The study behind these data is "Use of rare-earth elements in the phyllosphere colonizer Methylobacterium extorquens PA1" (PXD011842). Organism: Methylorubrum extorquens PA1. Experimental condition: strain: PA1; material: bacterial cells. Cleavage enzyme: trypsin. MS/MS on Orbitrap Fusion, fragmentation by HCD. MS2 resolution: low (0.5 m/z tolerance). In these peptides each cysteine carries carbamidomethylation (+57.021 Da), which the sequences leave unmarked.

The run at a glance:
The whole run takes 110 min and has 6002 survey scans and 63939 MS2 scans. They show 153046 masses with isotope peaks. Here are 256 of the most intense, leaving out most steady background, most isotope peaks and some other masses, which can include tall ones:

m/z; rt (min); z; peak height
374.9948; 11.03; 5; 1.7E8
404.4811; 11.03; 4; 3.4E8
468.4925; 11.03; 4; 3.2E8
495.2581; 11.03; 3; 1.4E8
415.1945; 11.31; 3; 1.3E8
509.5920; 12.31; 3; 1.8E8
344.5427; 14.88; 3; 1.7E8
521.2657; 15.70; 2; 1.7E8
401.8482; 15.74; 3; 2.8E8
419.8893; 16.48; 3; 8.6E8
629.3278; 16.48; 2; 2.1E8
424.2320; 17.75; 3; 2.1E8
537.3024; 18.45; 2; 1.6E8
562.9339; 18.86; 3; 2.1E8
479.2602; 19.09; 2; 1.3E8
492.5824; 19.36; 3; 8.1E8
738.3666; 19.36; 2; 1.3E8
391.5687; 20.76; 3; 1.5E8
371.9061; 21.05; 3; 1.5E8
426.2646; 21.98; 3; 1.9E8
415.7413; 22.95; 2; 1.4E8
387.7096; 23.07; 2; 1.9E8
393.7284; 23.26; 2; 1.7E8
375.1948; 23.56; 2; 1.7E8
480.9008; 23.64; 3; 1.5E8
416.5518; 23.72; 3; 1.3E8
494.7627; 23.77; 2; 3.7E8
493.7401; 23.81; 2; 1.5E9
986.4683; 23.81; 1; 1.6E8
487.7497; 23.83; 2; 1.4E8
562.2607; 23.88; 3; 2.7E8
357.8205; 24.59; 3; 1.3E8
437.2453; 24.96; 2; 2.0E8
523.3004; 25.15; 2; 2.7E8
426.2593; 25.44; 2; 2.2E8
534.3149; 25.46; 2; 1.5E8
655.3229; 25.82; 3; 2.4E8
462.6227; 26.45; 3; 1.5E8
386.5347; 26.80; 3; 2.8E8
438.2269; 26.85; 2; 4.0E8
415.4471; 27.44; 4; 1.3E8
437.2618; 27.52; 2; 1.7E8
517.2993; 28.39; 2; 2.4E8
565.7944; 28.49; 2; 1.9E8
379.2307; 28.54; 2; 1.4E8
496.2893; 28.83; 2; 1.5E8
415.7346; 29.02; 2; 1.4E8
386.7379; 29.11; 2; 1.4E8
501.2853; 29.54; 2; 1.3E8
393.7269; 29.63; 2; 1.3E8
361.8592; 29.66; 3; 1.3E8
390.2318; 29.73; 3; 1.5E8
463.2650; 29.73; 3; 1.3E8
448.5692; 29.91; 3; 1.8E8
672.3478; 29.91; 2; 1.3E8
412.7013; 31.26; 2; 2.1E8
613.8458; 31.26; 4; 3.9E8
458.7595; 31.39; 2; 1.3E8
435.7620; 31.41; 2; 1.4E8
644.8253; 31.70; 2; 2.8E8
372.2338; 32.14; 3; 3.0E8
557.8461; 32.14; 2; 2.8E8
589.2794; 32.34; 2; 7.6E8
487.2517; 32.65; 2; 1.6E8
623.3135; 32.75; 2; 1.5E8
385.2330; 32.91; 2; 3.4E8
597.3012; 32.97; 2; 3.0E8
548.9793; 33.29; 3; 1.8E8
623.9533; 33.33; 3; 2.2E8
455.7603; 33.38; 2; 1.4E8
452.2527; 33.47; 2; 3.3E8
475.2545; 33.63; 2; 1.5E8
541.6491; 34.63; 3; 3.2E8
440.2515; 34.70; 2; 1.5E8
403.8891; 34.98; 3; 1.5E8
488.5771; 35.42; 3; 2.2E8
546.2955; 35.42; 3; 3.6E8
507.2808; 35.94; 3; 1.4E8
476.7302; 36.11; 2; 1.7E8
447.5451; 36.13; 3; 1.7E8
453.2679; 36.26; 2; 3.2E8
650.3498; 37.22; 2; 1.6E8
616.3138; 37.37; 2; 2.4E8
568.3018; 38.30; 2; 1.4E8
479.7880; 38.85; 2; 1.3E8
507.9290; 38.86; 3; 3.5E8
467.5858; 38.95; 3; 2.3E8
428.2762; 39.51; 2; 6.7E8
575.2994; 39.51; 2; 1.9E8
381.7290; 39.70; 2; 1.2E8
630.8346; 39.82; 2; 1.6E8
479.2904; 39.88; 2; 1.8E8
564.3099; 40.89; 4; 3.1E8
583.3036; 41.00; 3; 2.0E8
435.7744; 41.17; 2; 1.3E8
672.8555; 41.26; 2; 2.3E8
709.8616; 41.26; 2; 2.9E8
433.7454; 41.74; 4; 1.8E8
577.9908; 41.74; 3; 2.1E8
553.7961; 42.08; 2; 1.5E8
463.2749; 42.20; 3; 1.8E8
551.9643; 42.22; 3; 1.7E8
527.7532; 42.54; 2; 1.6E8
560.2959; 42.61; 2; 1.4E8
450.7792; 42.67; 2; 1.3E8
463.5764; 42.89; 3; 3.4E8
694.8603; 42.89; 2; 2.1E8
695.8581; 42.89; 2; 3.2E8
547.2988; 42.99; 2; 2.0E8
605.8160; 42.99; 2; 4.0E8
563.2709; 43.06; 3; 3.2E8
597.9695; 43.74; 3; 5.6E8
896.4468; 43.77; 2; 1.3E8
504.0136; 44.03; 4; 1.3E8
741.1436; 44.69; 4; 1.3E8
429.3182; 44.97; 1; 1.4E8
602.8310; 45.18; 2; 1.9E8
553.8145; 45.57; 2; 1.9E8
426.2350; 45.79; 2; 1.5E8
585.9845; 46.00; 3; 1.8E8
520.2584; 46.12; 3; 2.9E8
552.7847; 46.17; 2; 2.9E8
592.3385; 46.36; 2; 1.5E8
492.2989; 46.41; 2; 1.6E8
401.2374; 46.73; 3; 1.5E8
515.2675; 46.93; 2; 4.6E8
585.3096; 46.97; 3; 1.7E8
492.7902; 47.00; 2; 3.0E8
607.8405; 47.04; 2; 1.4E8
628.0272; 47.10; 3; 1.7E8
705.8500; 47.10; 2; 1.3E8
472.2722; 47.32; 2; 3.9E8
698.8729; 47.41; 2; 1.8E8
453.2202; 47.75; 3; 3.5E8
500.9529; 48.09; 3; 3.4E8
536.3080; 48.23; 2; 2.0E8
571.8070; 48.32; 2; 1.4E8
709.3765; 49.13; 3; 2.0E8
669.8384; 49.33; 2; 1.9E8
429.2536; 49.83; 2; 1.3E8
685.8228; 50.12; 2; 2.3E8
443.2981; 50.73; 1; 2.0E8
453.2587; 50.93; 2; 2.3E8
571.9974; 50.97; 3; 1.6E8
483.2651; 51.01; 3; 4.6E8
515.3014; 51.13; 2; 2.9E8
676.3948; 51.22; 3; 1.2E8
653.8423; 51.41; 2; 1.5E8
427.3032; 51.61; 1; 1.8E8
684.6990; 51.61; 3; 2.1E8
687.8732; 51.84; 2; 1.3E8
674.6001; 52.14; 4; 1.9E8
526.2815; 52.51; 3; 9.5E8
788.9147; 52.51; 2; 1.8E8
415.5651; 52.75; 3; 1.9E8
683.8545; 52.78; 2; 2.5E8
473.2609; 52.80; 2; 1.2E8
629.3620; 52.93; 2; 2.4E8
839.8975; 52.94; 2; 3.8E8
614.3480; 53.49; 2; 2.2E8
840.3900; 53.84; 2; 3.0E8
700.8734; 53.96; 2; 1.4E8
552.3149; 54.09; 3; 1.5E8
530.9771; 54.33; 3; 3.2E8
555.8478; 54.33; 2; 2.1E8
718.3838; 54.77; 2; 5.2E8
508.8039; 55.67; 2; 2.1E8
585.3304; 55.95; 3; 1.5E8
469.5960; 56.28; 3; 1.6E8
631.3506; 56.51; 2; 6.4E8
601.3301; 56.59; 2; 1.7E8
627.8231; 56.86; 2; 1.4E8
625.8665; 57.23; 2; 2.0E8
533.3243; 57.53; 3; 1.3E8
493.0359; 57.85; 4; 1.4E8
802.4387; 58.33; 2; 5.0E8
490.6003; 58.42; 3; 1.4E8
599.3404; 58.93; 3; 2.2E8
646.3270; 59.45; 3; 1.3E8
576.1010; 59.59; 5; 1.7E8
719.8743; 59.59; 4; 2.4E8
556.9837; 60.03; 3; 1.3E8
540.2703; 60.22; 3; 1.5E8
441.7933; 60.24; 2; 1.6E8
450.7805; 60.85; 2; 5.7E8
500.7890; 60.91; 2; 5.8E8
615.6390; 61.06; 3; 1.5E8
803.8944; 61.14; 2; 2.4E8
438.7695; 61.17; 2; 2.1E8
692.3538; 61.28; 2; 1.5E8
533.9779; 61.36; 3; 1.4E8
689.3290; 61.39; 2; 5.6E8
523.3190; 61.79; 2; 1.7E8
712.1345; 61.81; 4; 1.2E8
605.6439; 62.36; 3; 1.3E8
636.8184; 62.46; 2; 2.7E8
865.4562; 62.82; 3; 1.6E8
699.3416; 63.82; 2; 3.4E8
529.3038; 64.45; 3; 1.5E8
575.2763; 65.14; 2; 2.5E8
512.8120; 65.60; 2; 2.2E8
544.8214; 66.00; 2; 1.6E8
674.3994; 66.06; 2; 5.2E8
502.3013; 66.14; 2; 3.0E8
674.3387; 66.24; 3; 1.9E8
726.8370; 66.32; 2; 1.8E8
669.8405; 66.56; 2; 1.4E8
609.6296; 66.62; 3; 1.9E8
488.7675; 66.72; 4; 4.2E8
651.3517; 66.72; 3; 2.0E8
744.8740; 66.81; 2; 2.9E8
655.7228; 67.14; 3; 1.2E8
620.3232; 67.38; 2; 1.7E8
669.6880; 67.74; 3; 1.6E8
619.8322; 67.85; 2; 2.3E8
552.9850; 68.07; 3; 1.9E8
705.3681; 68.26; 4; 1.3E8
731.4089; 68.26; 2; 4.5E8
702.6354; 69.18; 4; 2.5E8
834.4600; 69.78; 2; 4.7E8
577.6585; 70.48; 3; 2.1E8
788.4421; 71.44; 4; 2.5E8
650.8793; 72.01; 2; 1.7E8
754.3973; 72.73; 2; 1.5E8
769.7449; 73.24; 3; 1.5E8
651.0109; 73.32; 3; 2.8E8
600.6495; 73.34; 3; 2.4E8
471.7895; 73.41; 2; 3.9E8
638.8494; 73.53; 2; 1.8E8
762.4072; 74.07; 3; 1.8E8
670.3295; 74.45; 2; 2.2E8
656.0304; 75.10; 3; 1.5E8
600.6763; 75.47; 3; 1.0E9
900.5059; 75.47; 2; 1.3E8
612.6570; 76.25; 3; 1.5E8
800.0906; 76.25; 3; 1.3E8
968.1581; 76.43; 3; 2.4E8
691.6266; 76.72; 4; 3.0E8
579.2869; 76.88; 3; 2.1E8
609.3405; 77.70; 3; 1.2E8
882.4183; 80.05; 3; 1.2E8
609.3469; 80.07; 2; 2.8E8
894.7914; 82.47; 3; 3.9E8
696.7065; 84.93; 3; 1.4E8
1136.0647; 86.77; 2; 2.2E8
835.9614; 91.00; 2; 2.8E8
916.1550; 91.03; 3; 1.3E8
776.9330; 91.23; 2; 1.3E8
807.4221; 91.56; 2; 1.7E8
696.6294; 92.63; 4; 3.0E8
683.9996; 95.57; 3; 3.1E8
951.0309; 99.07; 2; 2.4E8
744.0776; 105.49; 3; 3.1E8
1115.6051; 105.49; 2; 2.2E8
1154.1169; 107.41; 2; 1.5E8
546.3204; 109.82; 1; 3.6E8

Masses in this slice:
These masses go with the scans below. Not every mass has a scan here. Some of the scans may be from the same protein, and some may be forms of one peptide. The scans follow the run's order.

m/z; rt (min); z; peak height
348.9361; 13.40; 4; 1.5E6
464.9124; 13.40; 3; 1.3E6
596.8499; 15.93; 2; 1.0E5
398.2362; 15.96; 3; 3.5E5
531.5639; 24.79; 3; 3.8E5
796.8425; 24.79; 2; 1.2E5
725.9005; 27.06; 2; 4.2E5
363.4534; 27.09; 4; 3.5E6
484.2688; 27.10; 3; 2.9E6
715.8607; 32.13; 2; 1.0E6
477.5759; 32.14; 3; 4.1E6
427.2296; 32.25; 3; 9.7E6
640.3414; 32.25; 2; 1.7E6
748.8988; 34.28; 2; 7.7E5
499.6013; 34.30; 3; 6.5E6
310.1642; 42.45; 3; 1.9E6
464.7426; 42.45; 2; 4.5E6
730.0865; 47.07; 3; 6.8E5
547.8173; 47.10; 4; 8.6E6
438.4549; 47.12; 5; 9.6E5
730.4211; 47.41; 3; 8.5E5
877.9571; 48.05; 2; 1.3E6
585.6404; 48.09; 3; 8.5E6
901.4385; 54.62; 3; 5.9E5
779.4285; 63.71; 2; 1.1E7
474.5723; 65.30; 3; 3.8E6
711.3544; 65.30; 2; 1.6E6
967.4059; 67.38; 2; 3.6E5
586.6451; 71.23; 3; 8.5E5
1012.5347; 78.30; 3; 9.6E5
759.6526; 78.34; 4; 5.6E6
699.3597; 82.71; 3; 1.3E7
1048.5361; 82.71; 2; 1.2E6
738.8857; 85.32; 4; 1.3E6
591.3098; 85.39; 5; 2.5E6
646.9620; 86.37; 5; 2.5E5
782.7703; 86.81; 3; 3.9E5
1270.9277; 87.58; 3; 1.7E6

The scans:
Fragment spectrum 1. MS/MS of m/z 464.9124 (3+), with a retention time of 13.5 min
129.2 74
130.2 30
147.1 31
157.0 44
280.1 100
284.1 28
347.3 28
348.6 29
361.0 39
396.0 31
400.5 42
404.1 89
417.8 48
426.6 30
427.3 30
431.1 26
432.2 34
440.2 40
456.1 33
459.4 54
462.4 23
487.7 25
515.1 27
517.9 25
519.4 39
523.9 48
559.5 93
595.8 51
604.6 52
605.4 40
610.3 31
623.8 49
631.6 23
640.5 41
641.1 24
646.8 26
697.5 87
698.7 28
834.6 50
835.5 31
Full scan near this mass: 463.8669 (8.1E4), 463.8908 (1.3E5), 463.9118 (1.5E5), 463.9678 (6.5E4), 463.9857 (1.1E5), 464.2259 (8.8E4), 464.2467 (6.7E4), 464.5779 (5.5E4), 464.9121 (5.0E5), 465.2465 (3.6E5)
Peptide call: LAQRIDHPDAEK
Estimated probability: 0.99
Ions assigned: y1-18 129.2, y1 147.1, y3 347.3, y6^2 348.6, b7^2 417.8, y4 462.4, b9-18^2 515.1, b9^2 523.9, y5 or b10^2 559.5, b11^2 623.8, y11-18^2 631.6, y11^2 640.5, b6 697.5, b7 834.6, b7 isotope 835.5

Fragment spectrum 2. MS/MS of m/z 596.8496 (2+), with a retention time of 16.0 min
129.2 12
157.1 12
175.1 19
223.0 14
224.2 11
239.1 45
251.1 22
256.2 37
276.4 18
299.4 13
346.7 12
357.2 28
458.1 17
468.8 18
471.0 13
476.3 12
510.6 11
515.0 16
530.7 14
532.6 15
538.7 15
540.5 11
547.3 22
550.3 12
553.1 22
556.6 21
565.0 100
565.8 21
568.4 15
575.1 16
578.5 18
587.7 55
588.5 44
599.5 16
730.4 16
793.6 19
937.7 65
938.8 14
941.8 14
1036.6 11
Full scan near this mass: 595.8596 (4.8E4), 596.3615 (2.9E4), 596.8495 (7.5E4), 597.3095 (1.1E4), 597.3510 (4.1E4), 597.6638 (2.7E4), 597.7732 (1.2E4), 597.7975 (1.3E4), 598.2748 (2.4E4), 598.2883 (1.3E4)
Peptide call: VRPVAAQAPAGR
Estimated probability: 0.99
Ions assigned: y1-18 157.1, y1 175.1, b2-17 239.1, b2 256.2, y11^2 547.3, precursor-18^2 587.7, y6 599.5, b8 793.6, y10 937.7, y10 isotope 938.8

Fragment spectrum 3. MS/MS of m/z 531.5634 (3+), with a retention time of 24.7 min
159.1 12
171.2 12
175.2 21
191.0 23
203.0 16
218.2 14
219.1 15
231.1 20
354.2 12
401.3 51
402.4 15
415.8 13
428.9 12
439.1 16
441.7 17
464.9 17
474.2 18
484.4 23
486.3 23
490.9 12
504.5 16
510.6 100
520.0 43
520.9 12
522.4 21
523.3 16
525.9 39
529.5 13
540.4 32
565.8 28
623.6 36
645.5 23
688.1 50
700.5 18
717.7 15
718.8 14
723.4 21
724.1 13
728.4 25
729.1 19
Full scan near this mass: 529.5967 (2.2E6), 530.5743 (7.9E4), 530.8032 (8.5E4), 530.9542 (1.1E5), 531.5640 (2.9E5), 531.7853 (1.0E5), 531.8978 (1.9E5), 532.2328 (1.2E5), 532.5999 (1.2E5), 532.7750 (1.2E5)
Peptide call: M(+15.99)AEDAWNSRDPER
Estimated probability: 0.99
Ions assigned: W immonium 159.1, y1 175.2, a2 191.0, b2 219.1, y3 401.3, y3 isotope 402.4, precursor-18^3 525.9, y9^2 565.8, y10^2 623.6, b11^2 645.5, y11^2 688.1, y12^2 723.4

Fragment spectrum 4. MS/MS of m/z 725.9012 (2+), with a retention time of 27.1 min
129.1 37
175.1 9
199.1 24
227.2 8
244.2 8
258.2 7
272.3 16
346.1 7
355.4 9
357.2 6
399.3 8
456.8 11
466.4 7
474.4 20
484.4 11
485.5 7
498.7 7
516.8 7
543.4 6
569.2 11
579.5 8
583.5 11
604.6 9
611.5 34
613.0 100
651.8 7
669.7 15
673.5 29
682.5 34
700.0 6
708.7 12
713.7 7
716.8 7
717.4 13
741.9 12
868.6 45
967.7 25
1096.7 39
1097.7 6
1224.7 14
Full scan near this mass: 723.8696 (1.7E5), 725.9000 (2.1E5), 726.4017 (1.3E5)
Peptide call: LIKEVWAHQGNR
Estimated probability: 0.99
Ions assigned: y1 175.1, b2 227.2, y2-17 272.3, b3 355.4, b4-18 466.4, y4 474.4, b4 484.4, b5 583.5, y5 611.5, y10^2 613.0, y11^2 669.7, y6 682.5, y7 868.6, y8 967.7, y9 1096.7, y9 isotope 1097.7, y10 1224.7

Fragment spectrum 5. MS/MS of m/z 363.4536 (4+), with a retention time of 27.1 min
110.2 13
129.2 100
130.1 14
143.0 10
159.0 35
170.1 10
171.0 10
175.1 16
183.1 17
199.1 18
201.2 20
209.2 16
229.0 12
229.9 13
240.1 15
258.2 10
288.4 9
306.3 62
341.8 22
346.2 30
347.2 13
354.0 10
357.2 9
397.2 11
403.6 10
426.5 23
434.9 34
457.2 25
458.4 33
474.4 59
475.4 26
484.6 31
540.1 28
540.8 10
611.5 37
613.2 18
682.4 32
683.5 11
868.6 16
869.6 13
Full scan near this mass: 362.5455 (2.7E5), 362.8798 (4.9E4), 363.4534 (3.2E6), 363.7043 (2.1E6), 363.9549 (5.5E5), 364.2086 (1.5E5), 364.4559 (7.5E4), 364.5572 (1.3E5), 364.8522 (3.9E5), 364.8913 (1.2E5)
Same neutral mass as scan 4, at another charge and at about the same time. Recurring here: scan 4's y1, y4, y5, y6, y7 and y10^2.
Peptide call: LIKEVWAHQGNR
Estimated probability: 0.99
Ions assigned: H immonium 110.2, W immonium 159.0, y1 175.1, b2-18 209.2, y5^2 306.3, y6^2 341.8, y3 346.2, y7^2 434.9, y4-17 457.2, y4 474.4, y4 isotope 475.4, y8^2 or b4 484.6, y5 611.5, y10^2 613.2, y6 682.4, y6 isotope 683.5, y7 868.6

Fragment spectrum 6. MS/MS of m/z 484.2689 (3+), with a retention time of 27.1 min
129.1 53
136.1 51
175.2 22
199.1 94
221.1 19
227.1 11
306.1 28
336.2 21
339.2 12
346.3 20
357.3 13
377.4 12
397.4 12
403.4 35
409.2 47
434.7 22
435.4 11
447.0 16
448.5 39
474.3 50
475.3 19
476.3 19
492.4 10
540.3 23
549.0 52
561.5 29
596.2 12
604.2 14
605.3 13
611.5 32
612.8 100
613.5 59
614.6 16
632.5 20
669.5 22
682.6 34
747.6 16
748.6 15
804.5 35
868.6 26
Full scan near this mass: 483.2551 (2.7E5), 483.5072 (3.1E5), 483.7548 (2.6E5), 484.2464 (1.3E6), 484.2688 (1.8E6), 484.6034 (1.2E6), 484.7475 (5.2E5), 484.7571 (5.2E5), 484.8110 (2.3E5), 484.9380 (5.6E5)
The same neutral mass as scan 5, in a different charge state and at about the same time. Recurring here: that scan's y1, y3, y4, y5, y7, y7^2 and y10^2.
Peptide call: LIKEVWAHQGNR
Estimated probability: 0.99
Ions assigned: y1 175.2, b2 227.1, y3 346.3, y10^3 409.2, y7^2 434.7, y11^3 447.0, y4 474.3, y4 isotope 475.3, y9^2 549.0, y5 611.5, y10^2 612.8, y11^2 669.5, y7 868.6

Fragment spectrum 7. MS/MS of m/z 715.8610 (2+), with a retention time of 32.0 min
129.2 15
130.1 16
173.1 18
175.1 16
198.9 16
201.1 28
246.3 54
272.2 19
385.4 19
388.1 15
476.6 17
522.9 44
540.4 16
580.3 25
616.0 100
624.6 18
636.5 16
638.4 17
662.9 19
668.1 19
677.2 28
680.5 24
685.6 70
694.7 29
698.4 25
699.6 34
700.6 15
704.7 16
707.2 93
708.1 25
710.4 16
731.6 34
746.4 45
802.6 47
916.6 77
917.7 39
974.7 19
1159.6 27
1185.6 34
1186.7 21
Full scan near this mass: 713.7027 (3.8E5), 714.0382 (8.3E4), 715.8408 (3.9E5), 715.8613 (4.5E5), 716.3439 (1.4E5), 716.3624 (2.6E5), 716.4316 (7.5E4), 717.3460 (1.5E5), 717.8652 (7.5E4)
Peptide call: AATGRLDQGWEAR
Estimated probability: 0.90
Ions assigned: y1 175.1, y2 246.3, y12^2 680.5, b7 685.6, precursor-18^2 707.2, y6 746.4, y8 974.7, b11 1185.6, b11 isotope 1186.7

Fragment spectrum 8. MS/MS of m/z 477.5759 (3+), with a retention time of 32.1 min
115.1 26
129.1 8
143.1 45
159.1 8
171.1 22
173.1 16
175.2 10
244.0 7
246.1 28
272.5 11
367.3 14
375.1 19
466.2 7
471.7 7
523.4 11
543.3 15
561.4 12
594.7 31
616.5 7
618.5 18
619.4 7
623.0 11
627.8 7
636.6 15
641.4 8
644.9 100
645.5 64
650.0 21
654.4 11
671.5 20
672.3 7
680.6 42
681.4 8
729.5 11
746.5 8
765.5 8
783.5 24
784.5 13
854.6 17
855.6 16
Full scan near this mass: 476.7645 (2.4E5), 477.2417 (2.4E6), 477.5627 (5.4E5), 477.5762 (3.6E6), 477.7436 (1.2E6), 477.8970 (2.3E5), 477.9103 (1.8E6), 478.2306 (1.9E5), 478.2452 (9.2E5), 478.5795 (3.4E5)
Same neutral mass as scan 7, in a different charge state and at about the same time. Recurring here: scan 7's y1, y2, y6 and y12^2.
Peptide call: AATGRLDQGWEAR
Estimated probability: 0.99
Ions assigned: a2 115.1, b2 143.1, W immonium 159.1, y1 175.2, b3 244.0, y2 246.1, y3 375.1, precursor-18^3 471.7, y4-18 543.3, y4 561.4, y10^2 594.7, y5 618.5, y5 isotope 619.4, y11^2 644.9, y12-18^2 671.5, y12^2 680.6, y6 746.5

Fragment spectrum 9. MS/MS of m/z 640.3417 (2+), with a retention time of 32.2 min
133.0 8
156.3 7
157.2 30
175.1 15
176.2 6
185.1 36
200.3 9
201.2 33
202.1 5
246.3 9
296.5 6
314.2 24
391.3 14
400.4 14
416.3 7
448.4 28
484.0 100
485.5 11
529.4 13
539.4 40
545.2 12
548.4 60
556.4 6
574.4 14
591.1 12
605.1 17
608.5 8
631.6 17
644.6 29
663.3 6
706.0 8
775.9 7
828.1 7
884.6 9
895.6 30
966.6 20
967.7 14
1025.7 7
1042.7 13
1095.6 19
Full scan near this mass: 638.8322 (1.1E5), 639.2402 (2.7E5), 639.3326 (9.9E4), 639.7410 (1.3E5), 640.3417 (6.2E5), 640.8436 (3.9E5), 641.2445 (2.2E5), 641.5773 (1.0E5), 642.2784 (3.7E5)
Peptide call: ALEAGGHDLAVAR
Estimated probability: 0.99
Ions assigned: a2 or y1-18 157.2, y1 175.1, b2 185.1, y2 246.3, b3 314.2, y7^2 391.3, y4 416.3, y9^2 448.4, y10^2 484.0, y5 529.4, y11-18^2 539.4, y11^2 548.4, y12^2 605.1, a7 608.5, precursor-18^2 631.6, y6 644.6, y9 895.6, y10 966.6, y10 isotope 967.7, y11 1095.6

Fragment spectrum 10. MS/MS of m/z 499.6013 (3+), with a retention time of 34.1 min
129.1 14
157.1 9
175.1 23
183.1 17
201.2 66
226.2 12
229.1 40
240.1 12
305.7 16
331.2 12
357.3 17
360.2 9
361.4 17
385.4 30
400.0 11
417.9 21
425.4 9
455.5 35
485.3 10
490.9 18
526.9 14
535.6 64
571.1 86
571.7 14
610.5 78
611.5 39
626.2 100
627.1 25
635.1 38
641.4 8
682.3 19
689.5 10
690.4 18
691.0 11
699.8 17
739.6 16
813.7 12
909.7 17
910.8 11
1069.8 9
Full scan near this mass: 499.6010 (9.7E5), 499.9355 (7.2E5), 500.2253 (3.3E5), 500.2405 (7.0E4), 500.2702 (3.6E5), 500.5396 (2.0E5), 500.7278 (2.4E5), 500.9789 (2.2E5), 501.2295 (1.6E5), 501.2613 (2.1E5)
Peptide call: VEQACGLEPKPLR
Estimated probability: 0.99
Ions assigned: y1-18 157.1, y1 175.1, a2 201.2, b2 229.1, b3 357.3, y6-18^2 361.4, y3 385.4, y7-18^2 or y11-18^3 417.9, y8^2 455.5, y9^2 535.6, y10^2 571.1, y5 610.5, y5 isotope 611.5, y11^2 635.1, y12-18^2 690.4, y12^2 699.8, y6 739.6, y8 909.7, y8 isotope 910.8

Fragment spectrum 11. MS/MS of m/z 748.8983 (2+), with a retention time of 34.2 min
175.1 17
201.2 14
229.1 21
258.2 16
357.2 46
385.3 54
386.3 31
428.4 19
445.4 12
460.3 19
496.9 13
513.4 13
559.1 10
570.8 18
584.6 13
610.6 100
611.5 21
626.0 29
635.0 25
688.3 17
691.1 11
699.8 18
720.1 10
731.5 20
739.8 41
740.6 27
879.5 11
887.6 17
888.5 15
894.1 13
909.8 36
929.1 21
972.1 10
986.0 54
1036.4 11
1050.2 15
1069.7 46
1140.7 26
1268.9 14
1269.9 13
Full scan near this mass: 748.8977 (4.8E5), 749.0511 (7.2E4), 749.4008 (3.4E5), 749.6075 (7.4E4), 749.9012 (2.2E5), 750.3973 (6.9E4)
The same neutral mass as scan 10, at another charge and at about the same time. Recurring here: scan 10's b2, b3, y1, y3, y5, y8, y11^2 and y12^2.
Peptide call: VEQACGLEPKPLR
Estimated probability: 0.99
Ions assigned: y1 175.1, a2 201.2, b2 229.1, b3 357.2, y3 385.3, b4 428.4, y4 513.4, y5 610.6, y5 isotope 611.5, y11^2 635.0, y12^2 699.8, b8 887.6, y8 909.8, y9 1069.7, y10 1140.7, y11 1268.9, y11 isotope 1269.9

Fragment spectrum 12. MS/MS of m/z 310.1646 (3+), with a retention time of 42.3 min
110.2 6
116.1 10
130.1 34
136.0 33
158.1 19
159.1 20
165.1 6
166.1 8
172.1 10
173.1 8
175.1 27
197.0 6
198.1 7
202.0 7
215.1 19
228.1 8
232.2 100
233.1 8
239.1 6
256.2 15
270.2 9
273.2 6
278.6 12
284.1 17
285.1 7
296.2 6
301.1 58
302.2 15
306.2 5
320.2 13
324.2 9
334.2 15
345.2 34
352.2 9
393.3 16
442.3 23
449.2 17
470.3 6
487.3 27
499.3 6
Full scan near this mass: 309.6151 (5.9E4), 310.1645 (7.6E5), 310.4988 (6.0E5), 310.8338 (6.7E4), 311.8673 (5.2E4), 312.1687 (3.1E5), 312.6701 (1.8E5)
Peptide call: YHWPLGR
Estimated probability: 0.98
Ions assigned: H immonium 110.2, Y immonium 136.0, y1-17 158.1, W immonium 159.1, y1 175.1, y2-17 215.1, y2 232.2, y6^3 256.2, a2 273.2, b2 301.1, y3 345.2, y4 442.3, b3 487.3

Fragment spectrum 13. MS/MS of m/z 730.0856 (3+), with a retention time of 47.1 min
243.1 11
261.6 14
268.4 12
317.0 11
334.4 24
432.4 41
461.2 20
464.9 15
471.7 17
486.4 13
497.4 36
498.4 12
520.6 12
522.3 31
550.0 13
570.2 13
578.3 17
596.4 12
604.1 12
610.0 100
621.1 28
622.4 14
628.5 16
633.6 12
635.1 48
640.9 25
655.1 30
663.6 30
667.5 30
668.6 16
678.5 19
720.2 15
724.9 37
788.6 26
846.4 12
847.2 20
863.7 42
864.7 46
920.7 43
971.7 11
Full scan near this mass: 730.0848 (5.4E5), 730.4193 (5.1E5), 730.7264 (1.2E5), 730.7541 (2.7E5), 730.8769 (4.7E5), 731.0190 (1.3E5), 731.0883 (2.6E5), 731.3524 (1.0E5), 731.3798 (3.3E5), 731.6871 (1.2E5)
Peptide call: TGKRPAVFLANLGPVAVHNAR
Estimated probability: 0.90
Ions assigned: y6^2 334.4, y8^2 432.4, y9^2 461.2, y4 497.4, y4 isotope 498.4, y5 596.4, y12^2 610.0, b12^2 or y18^3 635.1, b13^2 663.6, y6 667.5, y6 isotope 668.6, y8 863.7, y9 920.7

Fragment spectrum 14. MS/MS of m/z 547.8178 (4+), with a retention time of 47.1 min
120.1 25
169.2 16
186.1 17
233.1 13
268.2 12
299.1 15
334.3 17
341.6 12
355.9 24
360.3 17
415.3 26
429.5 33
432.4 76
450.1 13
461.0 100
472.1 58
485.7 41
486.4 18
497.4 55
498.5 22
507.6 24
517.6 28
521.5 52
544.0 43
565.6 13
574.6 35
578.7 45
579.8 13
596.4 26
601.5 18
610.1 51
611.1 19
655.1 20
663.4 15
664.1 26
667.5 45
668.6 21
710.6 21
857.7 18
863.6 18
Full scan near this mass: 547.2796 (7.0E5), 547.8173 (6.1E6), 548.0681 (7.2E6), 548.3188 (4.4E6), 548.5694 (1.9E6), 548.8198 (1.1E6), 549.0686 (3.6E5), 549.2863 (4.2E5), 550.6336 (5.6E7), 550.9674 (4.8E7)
Same neutral mass as scan 13, at another charge and at about the same time. The peaks in common include scan 13's y4, y5, y6, y6^2, y8, y8^2, y9^2 and y12^2.
Peptide call: TGKRPAVFLANLGPVAVHNAR
Estimated probability: 0.99
Ions assigned: F immonium 120.1, y6^2 334.3, b7^2 355.9, y3 360.3, b8^2 429.5, y8^2 432.4, y9^2 461.0, b9^2 485.7, y4 497.4, y4 isotope 498.5, y10^2 517.6, b10^2 521.5, y11^2 574.6, b11^2 578.7, y5 596.4, y12^2 610.1, b13^2 663.4, y6 667.5, y6 isotope 668.6, b7 710.6, b8 857.7, y8 863.6

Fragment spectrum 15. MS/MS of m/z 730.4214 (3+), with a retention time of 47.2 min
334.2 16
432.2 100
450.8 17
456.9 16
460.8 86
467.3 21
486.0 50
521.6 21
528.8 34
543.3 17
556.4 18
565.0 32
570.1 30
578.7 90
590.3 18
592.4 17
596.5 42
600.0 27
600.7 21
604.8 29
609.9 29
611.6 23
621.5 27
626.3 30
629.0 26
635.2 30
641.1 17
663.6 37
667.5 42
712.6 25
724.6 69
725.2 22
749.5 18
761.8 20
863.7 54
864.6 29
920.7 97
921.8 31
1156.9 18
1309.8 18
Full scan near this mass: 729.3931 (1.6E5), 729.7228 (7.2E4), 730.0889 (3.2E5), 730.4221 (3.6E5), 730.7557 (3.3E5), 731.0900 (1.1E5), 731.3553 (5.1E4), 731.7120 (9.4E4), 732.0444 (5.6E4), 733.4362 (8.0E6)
Peptide call: TGKRPAVFLANLGPVAVHNAR via the M+1 peak
Estimated probability: 0.85
Ions assigned: y9^2 460.8, b9^2 486.0, b10^2 521.6, b17^3 565.0, b11^2 578.7, y5 596.5, y12^2 609.9, b6 611.6, b12-18^2 626.3, b12^2 or y18^3 635.2, b13^2 663.6, y6 667.5, precursor-18^3 724.6, y7-17 749.5, b15^2 761.8, y8 863.7, y8 isotope 864.6, y9 920.7, y9 isotope 921.8

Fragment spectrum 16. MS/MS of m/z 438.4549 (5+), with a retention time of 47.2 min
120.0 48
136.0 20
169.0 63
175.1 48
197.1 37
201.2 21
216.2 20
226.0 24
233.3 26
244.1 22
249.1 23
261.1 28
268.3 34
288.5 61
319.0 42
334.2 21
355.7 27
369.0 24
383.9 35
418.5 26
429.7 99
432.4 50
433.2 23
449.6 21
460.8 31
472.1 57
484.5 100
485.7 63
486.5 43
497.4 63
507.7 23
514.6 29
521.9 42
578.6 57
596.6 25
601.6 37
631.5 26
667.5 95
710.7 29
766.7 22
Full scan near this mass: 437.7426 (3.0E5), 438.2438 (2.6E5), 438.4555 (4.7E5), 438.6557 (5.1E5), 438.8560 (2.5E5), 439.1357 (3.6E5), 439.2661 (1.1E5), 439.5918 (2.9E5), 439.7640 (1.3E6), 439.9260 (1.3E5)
The same neutral mass as scan 13, in a different charge state and at about the same time. Shared peaks include scan 13's y4, y5, y6 and y8^2.
Peptide call: TGKRPAVFLANLGPVAVHNAR
Estimated probability: 0.99
Ions assigned: F immonium 120.0, y1 175.1, b8^2 429.7, y8^2 432.4, y4 497.4, b11^2 578.6, y5 596.6, y6 667.5, b7 710.7, y7 766.7

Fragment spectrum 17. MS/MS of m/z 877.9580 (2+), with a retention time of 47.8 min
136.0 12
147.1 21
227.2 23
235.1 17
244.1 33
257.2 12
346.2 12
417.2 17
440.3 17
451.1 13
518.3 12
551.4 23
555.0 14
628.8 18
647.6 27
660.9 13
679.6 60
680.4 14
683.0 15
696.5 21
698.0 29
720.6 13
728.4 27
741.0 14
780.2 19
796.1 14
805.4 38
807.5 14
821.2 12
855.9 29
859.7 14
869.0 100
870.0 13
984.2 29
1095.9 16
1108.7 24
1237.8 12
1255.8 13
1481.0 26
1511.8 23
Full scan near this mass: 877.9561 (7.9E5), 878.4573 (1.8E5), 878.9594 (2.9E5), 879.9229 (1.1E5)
Peptide call: SRPPLPPFTDETAAQK
Estimated probability: 0.99
Ions assigned: y1 147.1, b2-17 227.2, b2 244.1, y2-18 257.2, y3 346.2, y4 417.2, y5 518.3, b5 551.4, y6 647.6, b7-17 728.4, b14^2 741.0, precursor-18^2 869.0, b10 1108.7, b11 1237.8, b14 1481.0, y14 1511.8

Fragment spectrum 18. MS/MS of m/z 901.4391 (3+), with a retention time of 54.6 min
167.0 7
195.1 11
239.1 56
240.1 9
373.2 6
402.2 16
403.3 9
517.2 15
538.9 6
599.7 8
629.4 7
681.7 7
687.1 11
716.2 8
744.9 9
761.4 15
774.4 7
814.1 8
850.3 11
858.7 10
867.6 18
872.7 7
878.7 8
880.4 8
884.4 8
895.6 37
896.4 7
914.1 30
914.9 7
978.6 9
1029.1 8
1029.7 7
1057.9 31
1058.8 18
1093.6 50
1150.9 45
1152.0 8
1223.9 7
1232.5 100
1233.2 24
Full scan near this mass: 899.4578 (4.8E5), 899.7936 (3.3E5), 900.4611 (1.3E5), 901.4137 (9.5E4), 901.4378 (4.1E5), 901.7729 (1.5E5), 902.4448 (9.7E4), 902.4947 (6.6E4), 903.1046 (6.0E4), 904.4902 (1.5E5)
Peptide call: unidentified

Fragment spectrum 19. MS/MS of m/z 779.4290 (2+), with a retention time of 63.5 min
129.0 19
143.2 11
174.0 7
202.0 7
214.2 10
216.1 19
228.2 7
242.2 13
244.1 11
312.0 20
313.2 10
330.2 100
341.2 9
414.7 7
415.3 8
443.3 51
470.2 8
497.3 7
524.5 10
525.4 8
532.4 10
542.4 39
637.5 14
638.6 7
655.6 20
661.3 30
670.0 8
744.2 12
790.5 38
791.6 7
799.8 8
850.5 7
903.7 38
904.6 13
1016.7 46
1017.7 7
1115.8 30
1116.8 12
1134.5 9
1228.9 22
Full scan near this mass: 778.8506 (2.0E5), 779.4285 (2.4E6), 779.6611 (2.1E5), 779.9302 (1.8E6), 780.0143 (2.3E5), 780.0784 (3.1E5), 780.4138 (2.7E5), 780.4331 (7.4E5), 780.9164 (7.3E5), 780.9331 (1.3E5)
Peptide call: NSQIVLIEESNLAK
Estimated probability: 0.99
Ions assigned: y1-18 129.0, a2 174.0, b2 202.0, b3-18 312.0, b3-17 or y3-18 313.2, b3 330.2, a4 415.3, b4 443.3, b5-18 524.5, y5 532.4, b5 542.4, b6-18 637.5, b6 655.6, y6 661.3, y12-18^2 670.0, y7 790.5, y7 isotope 791.6, y8 903.7, y8 isotope 904.6, y9 1016.7, y9 isotope 1017.7, y10 1115.8, y10 isotope 1116.8, y11 1228.9

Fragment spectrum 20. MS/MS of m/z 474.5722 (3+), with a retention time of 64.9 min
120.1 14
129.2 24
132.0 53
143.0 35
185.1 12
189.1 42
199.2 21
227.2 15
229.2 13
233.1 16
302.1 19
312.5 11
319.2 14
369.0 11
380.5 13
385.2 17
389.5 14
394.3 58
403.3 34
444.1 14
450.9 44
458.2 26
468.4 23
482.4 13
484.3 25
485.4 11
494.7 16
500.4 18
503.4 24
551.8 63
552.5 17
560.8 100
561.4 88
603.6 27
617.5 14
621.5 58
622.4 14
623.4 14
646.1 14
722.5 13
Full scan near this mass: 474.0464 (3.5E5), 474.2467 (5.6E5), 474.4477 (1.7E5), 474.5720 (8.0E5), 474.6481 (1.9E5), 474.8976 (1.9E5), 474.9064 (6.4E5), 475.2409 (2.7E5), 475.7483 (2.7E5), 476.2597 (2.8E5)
Peptide call: RPDDHPSLSDLGL
Estimated probability: 0.99
Ions assigned: a1 129.2, y1 132.0, b3^2 185.1, y2 189.1, y3 302.1, b3 369.0, b7-18^2 394.3, b7^2 403.3, b8-18^2 450.9, b4 484.3, b4 isotope 485.4, b9^2 503.4, b10-18^2 551.8, b10^2 560.8, b11^2 or y6 617.5, b5 621.5, b5 isotope 622.4, b12^2 646.1

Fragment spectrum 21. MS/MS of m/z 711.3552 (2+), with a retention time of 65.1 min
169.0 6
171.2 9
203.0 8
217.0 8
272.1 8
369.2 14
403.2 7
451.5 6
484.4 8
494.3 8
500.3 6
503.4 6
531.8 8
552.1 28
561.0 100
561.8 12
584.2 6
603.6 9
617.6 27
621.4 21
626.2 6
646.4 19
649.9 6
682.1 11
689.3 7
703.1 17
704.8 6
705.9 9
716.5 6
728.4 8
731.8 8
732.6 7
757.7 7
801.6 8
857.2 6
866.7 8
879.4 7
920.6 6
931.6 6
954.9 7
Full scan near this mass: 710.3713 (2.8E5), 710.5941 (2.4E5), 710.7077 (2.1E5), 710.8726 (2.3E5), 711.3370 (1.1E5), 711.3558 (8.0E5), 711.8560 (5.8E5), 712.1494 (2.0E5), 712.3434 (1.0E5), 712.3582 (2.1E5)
Same neutral mass as scan 20, in a different charge state and at about the same time. Recurring here: that scan's b3, b4, b5, b9^2 and b10^2.
Peptide call: RPDDHPSLSDLGL
Estimated probability: 0.99
Ions assigned: y2-18 171.2, b3 369.2, b4 484.4, b9^2 503.4, b10^2 561.0, y6 or b11^2 617.6, b5 621.4, y8 801.6, y9-18 920.6

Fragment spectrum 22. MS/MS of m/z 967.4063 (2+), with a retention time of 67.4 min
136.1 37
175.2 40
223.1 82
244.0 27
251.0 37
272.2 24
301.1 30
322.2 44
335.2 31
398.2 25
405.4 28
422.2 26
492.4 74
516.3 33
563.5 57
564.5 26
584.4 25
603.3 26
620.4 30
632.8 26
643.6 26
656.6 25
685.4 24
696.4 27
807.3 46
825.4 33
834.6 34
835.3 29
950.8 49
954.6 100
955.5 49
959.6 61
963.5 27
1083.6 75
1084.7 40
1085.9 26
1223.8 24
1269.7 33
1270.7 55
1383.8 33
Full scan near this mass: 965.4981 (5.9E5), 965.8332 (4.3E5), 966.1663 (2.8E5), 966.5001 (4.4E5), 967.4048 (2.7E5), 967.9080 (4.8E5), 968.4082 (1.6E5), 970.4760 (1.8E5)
Peptide call: SYGNENWEFDEAGLM(+15.99)R
Estimated probability: 0.99
Ions assigned: Y immonium 136.1, y1 175.2, a2 223.1, b2 251.0, y2 322.2, b4-17 405.4, b4 422.2, y4 492.4, y5 563.5, y5 isotope 564.5, y7 807.3, b7-17 834.6, y8 954.6, y8 isotope 955.5, b8-17 963.5, y9 1083.6, y9 isotope 1084.7, y10 1269.7, y11 1383.8

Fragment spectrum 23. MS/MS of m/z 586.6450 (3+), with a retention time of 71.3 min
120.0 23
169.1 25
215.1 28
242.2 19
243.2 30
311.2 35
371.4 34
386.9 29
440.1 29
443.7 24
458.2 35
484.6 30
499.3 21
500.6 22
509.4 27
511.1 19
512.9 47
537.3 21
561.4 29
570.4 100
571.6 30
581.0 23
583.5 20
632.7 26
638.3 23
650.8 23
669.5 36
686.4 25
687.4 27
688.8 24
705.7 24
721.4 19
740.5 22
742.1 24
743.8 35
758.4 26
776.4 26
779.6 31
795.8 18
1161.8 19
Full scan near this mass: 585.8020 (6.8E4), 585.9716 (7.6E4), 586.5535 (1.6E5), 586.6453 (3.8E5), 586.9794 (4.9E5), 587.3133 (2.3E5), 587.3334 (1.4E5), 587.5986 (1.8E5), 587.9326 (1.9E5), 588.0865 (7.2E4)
Peptide call: IEPFYEPAAAVAQPVR
Estimated probability: 0.99
Ions assigned: b2 243.2, y3 371.4, y4 499.3, y5 570.4, y5 isotope 571.6, precursor-18^3 581.0, y6 669.5, y7 740.5, y14^2 758.4, b6 779.6

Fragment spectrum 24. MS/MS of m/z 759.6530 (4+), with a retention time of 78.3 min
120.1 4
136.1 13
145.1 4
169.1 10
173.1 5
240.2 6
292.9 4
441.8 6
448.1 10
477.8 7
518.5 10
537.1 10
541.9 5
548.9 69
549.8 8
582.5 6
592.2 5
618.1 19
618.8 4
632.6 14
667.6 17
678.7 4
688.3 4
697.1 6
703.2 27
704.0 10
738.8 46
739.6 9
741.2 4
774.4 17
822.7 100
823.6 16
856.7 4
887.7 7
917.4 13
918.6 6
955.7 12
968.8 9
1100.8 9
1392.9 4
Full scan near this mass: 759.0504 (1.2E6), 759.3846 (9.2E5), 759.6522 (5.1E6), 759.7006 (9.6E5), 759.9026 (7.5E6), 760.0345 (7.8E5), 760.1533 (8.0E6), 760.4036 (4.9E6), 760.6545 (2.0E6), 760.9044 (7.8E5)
Peptide call: TADGLRIEPFYEPAAAVAQPVRAPGPWR
Estimated probability: 0.90
Ions assigned: F immonium 120.1, Y immonium 136.1, a2 145.1, b2 173.1, y9^2 518.5, y16^3 548.9, y10^2 582.5, y11^2 618.1, b11^2 632.6, y12^2 667.6, b12^2 697.1, y13^2 703.2, y14^2 738.8, y15^2 774.4, y16^2 822.7, b8 856.7, y18^2 968.8, b10 1100.8, b12 1392.9

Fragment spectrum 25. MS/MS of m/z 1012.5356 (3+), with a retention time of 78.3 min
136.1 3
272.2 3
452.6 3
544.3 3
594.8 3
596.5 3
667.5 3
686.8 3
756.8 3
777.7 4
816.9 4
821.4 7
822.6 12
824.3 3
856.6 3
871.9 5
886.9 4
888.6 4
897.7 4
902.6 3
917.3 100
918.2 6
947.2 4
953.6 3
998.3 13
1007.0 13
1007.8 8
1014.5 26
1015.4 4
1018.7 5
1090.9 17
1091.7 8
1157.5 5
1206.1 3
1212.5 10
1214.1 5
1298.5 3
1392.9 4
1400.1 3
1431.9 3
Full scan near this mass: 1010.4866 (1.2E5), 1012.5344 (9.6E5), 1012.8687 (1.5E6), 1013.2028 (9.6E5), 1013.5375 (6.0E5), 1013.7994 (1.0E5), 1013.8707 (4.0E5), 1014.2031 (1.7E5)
The same neutral mass as scan 24, in a different charge state and at about the same time. Shared peaks include that scan's b8, b12, y12^2 and y16^2.
Peptide call: TADGLRIEPFYEPAAAVAQPVRAPGPWR
Estimated probability: 0.90
Ions assigned: Y immonium 136.1, y12^2 667.5, y7-18 821.4, y16^2 822.6, b8 856.6, y25^3 917.3, b9 953.6, precursor-18^3 1007.0, y20^2 1090.9, b23^2 1212.5, b12 1392.9

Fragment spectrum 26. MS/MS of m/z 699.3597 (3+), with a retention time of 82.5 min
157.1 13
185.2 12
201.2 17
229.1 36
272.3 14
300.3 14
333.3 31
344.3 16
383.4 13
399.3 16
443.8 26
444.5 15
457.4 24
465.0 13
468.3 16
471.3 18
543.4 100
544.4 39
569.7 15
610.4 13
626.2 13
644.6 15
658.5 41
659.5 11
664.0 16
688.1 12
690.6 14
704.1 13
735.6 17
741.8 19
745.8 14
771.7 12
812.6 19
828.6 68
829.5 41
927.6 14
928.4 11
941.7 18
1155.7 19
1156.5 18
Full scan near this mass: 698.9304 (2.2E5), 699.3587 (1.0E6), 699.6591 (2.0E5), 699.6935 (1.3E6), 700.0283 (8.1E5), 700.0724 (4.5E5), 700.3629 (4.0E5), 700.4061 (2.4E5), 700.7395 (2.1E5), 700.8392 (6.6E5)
Peptide call: RGDDPSALDLDLGLDPIGTR
Estimated probability: 0.90
Ions assigned: y1-18 157.1, y5^2 272.3, y3 333.3, y9^2 471.3, y5 543.4, y5 isotope 544.4, b6-18 610.4, y6 658.5, y6 isotope 659.5, y13-18^2 690.6, y7 771.7, b8 812.6, y8 828.6, y8 isotope 829.5, b9 927.6, y9 941.7, b11 1155.7

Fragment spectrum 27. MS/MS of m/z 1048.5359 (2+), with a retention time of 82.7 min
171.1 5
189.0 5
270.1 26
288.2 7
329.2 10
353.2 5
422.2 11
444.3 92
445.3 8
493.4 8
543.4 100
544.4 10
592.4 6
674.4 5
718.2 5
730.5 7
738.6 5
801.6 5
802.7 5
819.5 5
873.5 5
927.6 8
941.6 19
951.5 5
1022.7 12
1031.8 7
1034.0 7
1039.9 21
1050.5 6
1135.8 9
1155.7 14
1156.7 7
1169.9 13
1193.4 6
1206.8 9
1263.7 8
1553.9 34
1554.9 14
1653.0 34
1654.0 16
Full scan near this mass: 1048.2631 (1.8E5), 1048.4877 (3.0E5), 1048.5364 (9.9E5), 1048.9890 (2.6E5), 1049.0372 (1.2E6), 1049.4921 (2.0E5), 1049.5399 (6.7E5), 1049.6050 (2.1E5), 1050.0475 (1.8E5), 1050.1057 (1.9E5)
The same neutral mass as scan 26, in a different charge state and at about the same time. Recurring here: that scan's b9, b11, y5 and y9.
Peptide call: RGDDPSALDLDLGLDPIGTR
Estimated probability: 0.90
Ions assigned: b3 329.2, b4 444.3, b4 isotope 445.3, y5 543.4, y5 isotope 544.4, b9 927.6, y9 941.6, b10-18 1022.7, precursor-18^2 1039.9, b11 1155.7, b11 isotope 1156.7, y11 1169.9, b15 1553.9, b15 isotope 1554.9, y16 1653.0, y16 isotope 1654.0

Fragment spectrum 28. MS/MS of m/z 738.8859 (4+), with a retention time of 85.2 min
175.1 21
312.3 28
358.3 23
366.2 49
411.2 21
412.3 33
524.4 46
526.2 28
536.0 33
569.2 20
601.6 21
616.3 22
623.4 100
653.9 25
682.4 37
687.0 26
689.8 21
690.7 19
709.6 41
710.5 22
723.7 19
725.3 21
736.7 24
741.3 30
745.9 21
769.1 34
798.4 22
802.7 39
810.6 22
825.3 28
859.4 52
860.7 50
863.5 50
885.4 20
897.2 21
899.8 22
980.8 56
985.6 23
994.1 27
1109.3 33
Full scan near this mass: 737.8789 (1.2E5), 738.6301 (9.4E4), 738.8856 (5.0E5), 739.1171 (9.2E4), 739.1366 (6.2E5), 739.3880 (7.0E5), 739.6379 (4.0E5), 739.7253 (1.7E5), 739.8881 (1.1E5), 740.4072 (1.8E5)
Peptide call: IDHPDAEKAGAQALADLEGGADALVLVHR
Estimated probability: 0.99
Ions assigned: y1 175.1, y2 312.3, b3 366.2, y3 411.2, y4 524.4, y10^2 526.2, b18^3 616.3, y5 623.4, b14^2 709.6, y6 or b15-17^2 736.7, b16^2 802.7, b25^3 810.6, y16^2 825.3, b17^2 859.4, y17^2 860.7, y26^3 863.5, b20^2 980.8, b23^2 1109.3

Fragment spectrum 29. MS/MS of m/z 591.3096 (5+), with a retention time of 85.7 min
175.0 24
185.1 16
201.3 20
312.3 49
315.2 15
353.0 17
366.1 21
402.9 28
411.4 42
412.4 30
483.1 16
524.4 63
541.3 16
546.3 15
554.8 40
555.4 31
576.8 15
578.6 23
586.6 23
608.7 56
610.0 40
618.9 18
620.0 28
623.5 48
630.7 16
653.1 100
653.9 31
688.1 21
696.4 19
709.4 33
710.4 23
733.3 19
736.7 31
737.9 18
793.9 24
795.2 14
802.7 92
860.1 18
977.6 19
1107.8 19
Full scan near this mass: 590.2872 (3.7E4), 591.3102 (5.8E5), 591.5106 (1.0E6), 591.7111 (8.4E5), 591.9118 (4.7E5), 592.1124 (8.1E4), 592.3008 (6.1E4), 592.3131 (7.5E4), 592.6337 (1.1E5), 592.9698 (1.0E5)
The same neutral mass as scan 28, in a different charge state and at about the same time. The peaks in common include scan 28's b14^2, b16^2, y2, y3, y4 and y5.
Peptide call: IDHPDAEKAGAQALADLEGGADALVLVHR
Estimated probability: 0.99
Ions assigned: a2 201.3, y2 312.3, y3 411.4, y4 524.4, y12^2 618.9, y5 623.5, b13^2 653.1, b14^2 709.4, y14^2 733.3, y6 736.7, b16^2 802.7, b9 977.6, y11 1107.8

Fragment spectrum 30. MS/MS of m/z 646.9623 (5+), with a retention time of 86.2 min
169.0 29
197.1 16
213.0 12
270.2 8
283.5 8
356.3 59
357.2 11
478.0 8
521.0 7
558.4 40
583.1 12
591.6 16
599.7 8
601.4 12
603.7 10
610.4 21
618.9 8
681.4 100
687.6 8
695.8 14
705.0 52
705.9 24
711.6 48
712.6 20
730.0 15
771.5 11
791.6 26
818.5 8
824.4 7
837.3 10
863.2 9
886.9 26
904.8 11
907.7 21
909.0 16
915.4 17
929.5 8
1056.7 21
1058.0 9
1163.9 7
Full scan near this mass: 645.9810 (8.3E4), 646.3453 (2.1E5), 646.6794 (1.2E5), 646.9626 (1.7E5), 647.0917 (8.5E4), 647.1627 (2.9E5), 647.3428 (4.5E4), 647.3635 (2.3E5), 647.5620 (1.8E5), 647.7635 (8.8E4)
Peptide call: RAEEQPHFVAAVSHLVGPDALVPVPGGVLIR
Estimated probability: 0.90
Ions assigned: y2-18 270.2, b6^2 or y7^2 356.3, b15^3 558.4, b16^3 591.6, b11^2 618.9, b19^3 681.4, b20^3 705.0, y7 711.6, y7 isotope 712.6, b16^2 886.9, y9 907.7, b17^2 915.4, b20^2 1056.7

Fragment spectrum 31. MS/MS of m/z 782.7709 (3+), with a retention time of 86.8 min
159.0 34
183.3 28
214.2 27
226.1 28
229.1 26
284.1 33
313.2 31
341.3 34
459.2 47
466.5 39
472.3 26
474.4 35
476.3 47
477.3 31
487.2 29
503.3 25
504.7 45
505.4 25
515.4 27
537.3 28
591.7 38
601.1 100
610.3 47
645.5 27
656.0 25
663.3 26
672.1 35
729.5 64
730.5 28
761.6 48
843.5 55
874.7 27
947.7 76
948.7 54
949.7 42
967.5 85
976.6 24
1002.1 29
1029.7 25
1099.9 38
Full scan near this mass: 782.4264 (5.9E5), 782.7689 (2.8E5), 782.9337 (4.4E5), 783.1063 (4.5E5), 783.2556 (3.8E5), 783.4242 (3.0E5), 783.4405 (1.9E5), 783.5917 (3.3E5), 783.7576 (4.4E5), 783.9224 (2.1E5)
Peptide call: LGVLHALVASGVTVWNGPSAIER
Estimated probability: 0.90
Ions assigned: W immonium 159.0, y9^2 515.4, b13-18^2 601.1, b13^2 610.3, y7 729.5, y7 isotope 730.5, y8 843.5, b9 874.7, y9 1029.7

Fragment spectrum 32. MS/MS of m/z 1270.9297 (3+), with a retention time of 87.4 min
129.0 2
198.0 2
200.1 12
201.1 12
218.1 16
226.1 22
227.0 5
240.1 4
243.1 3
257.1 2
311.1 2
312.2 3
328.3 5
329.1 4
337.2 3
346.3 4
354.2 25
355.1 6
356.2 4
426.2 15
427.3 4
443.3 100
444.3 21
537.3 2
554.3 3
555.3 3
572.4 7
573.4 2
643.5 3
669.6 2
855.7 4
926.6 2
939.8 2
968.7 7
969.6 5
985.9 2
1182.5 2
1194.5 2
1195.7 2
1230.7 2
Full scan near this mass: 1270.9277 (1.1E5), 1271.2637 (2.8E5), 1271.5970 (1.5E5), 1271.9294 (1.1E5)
Peptide call: none found

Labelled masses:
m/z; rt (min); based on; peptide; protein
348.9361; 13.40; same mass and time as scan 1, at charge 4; LAQRIDHPDAEK; mcmB
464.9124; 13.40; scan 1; LAQRIDHPDAEK; mcmB
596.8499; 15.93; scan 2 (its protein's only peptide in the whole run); VRPVAAQAPAGR; Anti-sigma K factor RskA C-terminal domain-containing protein (A0A2N9ALG9) (rests on one peptide)
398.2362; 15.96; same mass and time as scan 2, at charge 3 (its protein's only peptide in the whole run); VRPVAAQAPAGR; Anti-sigma K factor RskA C-terminal domain-containing protein (A0A2N9ALG9) (rests on one peptide)
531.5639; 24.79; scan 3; M(+15.99)AEDAWNSRDPER; DUF1348 family protein (B7KUL4)
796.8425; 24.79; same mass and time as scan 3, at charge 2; M(+15.99)AEDAWNSRDPER; DUF1348 family protein (B7KUL4)
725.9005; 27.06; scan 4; LIKEVWAHQGNR; DUF1348 family protein (B7KUL4)
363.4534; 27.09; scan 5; LIKEVWAHQGNR; DUF1348 family protein (B7KUL4)
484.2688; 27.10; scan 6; LIKEVWAHQGNR; DUF1348 family protein (B7KUL4)
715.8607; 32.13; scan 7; AATGRLDQGWEAR; mcmB
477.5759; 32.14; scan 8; AATGRLDQGWEAR; mcmB
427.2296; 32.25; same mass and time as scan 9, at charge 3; ALEAGGHDLAVAR; a variant or close relative of mcmB
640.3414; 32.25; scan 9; ALEAGGHDLAVAR; a variant or close relative of mcmB
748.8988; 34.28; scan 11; VEQACGLEPKPLR; mcmB
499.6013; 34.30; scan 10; VEQACGLEPKPLR; mcmB
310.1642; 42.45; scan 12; YHWPLGR; DUF1348 family protein (B7KUL4)
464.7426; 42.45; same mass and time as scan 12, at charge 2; YHWPLGR; DUF1348 family protein (B7KUL4)
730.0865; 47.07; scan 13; TGKRPAVFLANLGPVAVHNAR; mcmB
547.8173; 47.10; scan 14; TGKRPAVFLANLGPVAVHNAR; mcmB
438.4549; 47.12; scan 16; TGKRPAVFLANLGPVAVHNAR; mcmB
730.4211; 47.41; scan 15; TGKRPAVFLANLGPVAVHNAR via the M+1 peak; mcmB
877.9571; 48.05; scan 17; SRPPLPPFTDETAAQK; DUF1348 family protein (B7KUL4)
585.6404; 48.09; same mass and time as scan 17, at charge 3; SRPPLPPFTDETAAQK; DUF1348 family protein (B7KUL4)
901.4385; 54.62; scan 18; unassigned; -
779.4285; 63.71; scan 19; NSQIVLIEESNLAK; mcmB
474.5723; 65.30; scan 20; RPDDHPSLSDLGL; DUF1348 family protein (B7KUL4)
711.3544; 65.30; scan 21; RPDDHPSLSDLGL; DUF1348 family protein (B7KUL4)
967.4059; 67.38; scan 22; SYGNENWEFDEAGLM(+15.99)R; DUF1348 family protein (B7KUL4)
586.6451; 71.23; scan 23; IEPFYEPAAAVAQPVR; mcmB
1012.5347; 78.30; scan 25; TADGLRIEPFYEPAAAVAQPVRAPGPWR; mcmB
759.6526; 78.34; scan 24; TADGLRIEPFYEPAAAVAQPVRAPGPWR; mcmB
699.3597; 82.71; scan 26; RGDDPSALDLDLGLDPIGTR; mcmB
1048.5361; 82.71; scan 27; RGDDPSALDLDLGLDPIGTR; mcmB
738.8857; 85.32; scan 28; IDHPDAEKAGAQALADLEGGADALVLVHR; mcmB
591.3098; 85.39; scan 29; IDHPDAEKAGAQALADLEGGADALVLVHR; mcmB
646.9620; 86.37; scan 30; RAEEQPHFVAAVSHLVGPDALVPVPGGVLIR; GlcG protein (A0A1S1P455)
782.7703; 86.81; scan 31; LGVLHALVASGVTVWNGPSAIER; RimK family alpha-L-glutamate ligase (A0AAX3WNW4)
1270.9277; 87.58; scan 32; unassigned; -

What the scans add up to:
- Scans 1, 7, 8, 9, 10, 11, 13, 14, 15, 16, 19, 23, 24, 25, 26, 27, 28 and 29: 10 peptides of Methylmalonyl-CoA beta subunit (mcmB, A0A2N9ARV5, Methylorubrum extorquens) or of its close relatives.
- Scans 3, 4, 5, 6, 12, 17, 20, 21 and 22: 6 peptides of DUF1348 family protein (Mchl_3423, B7KUL4, Methylorubrum extorquens). These scans cover residues 2-17, 20-32, 72-83, 102-117 and 135-154 of its 154 residues.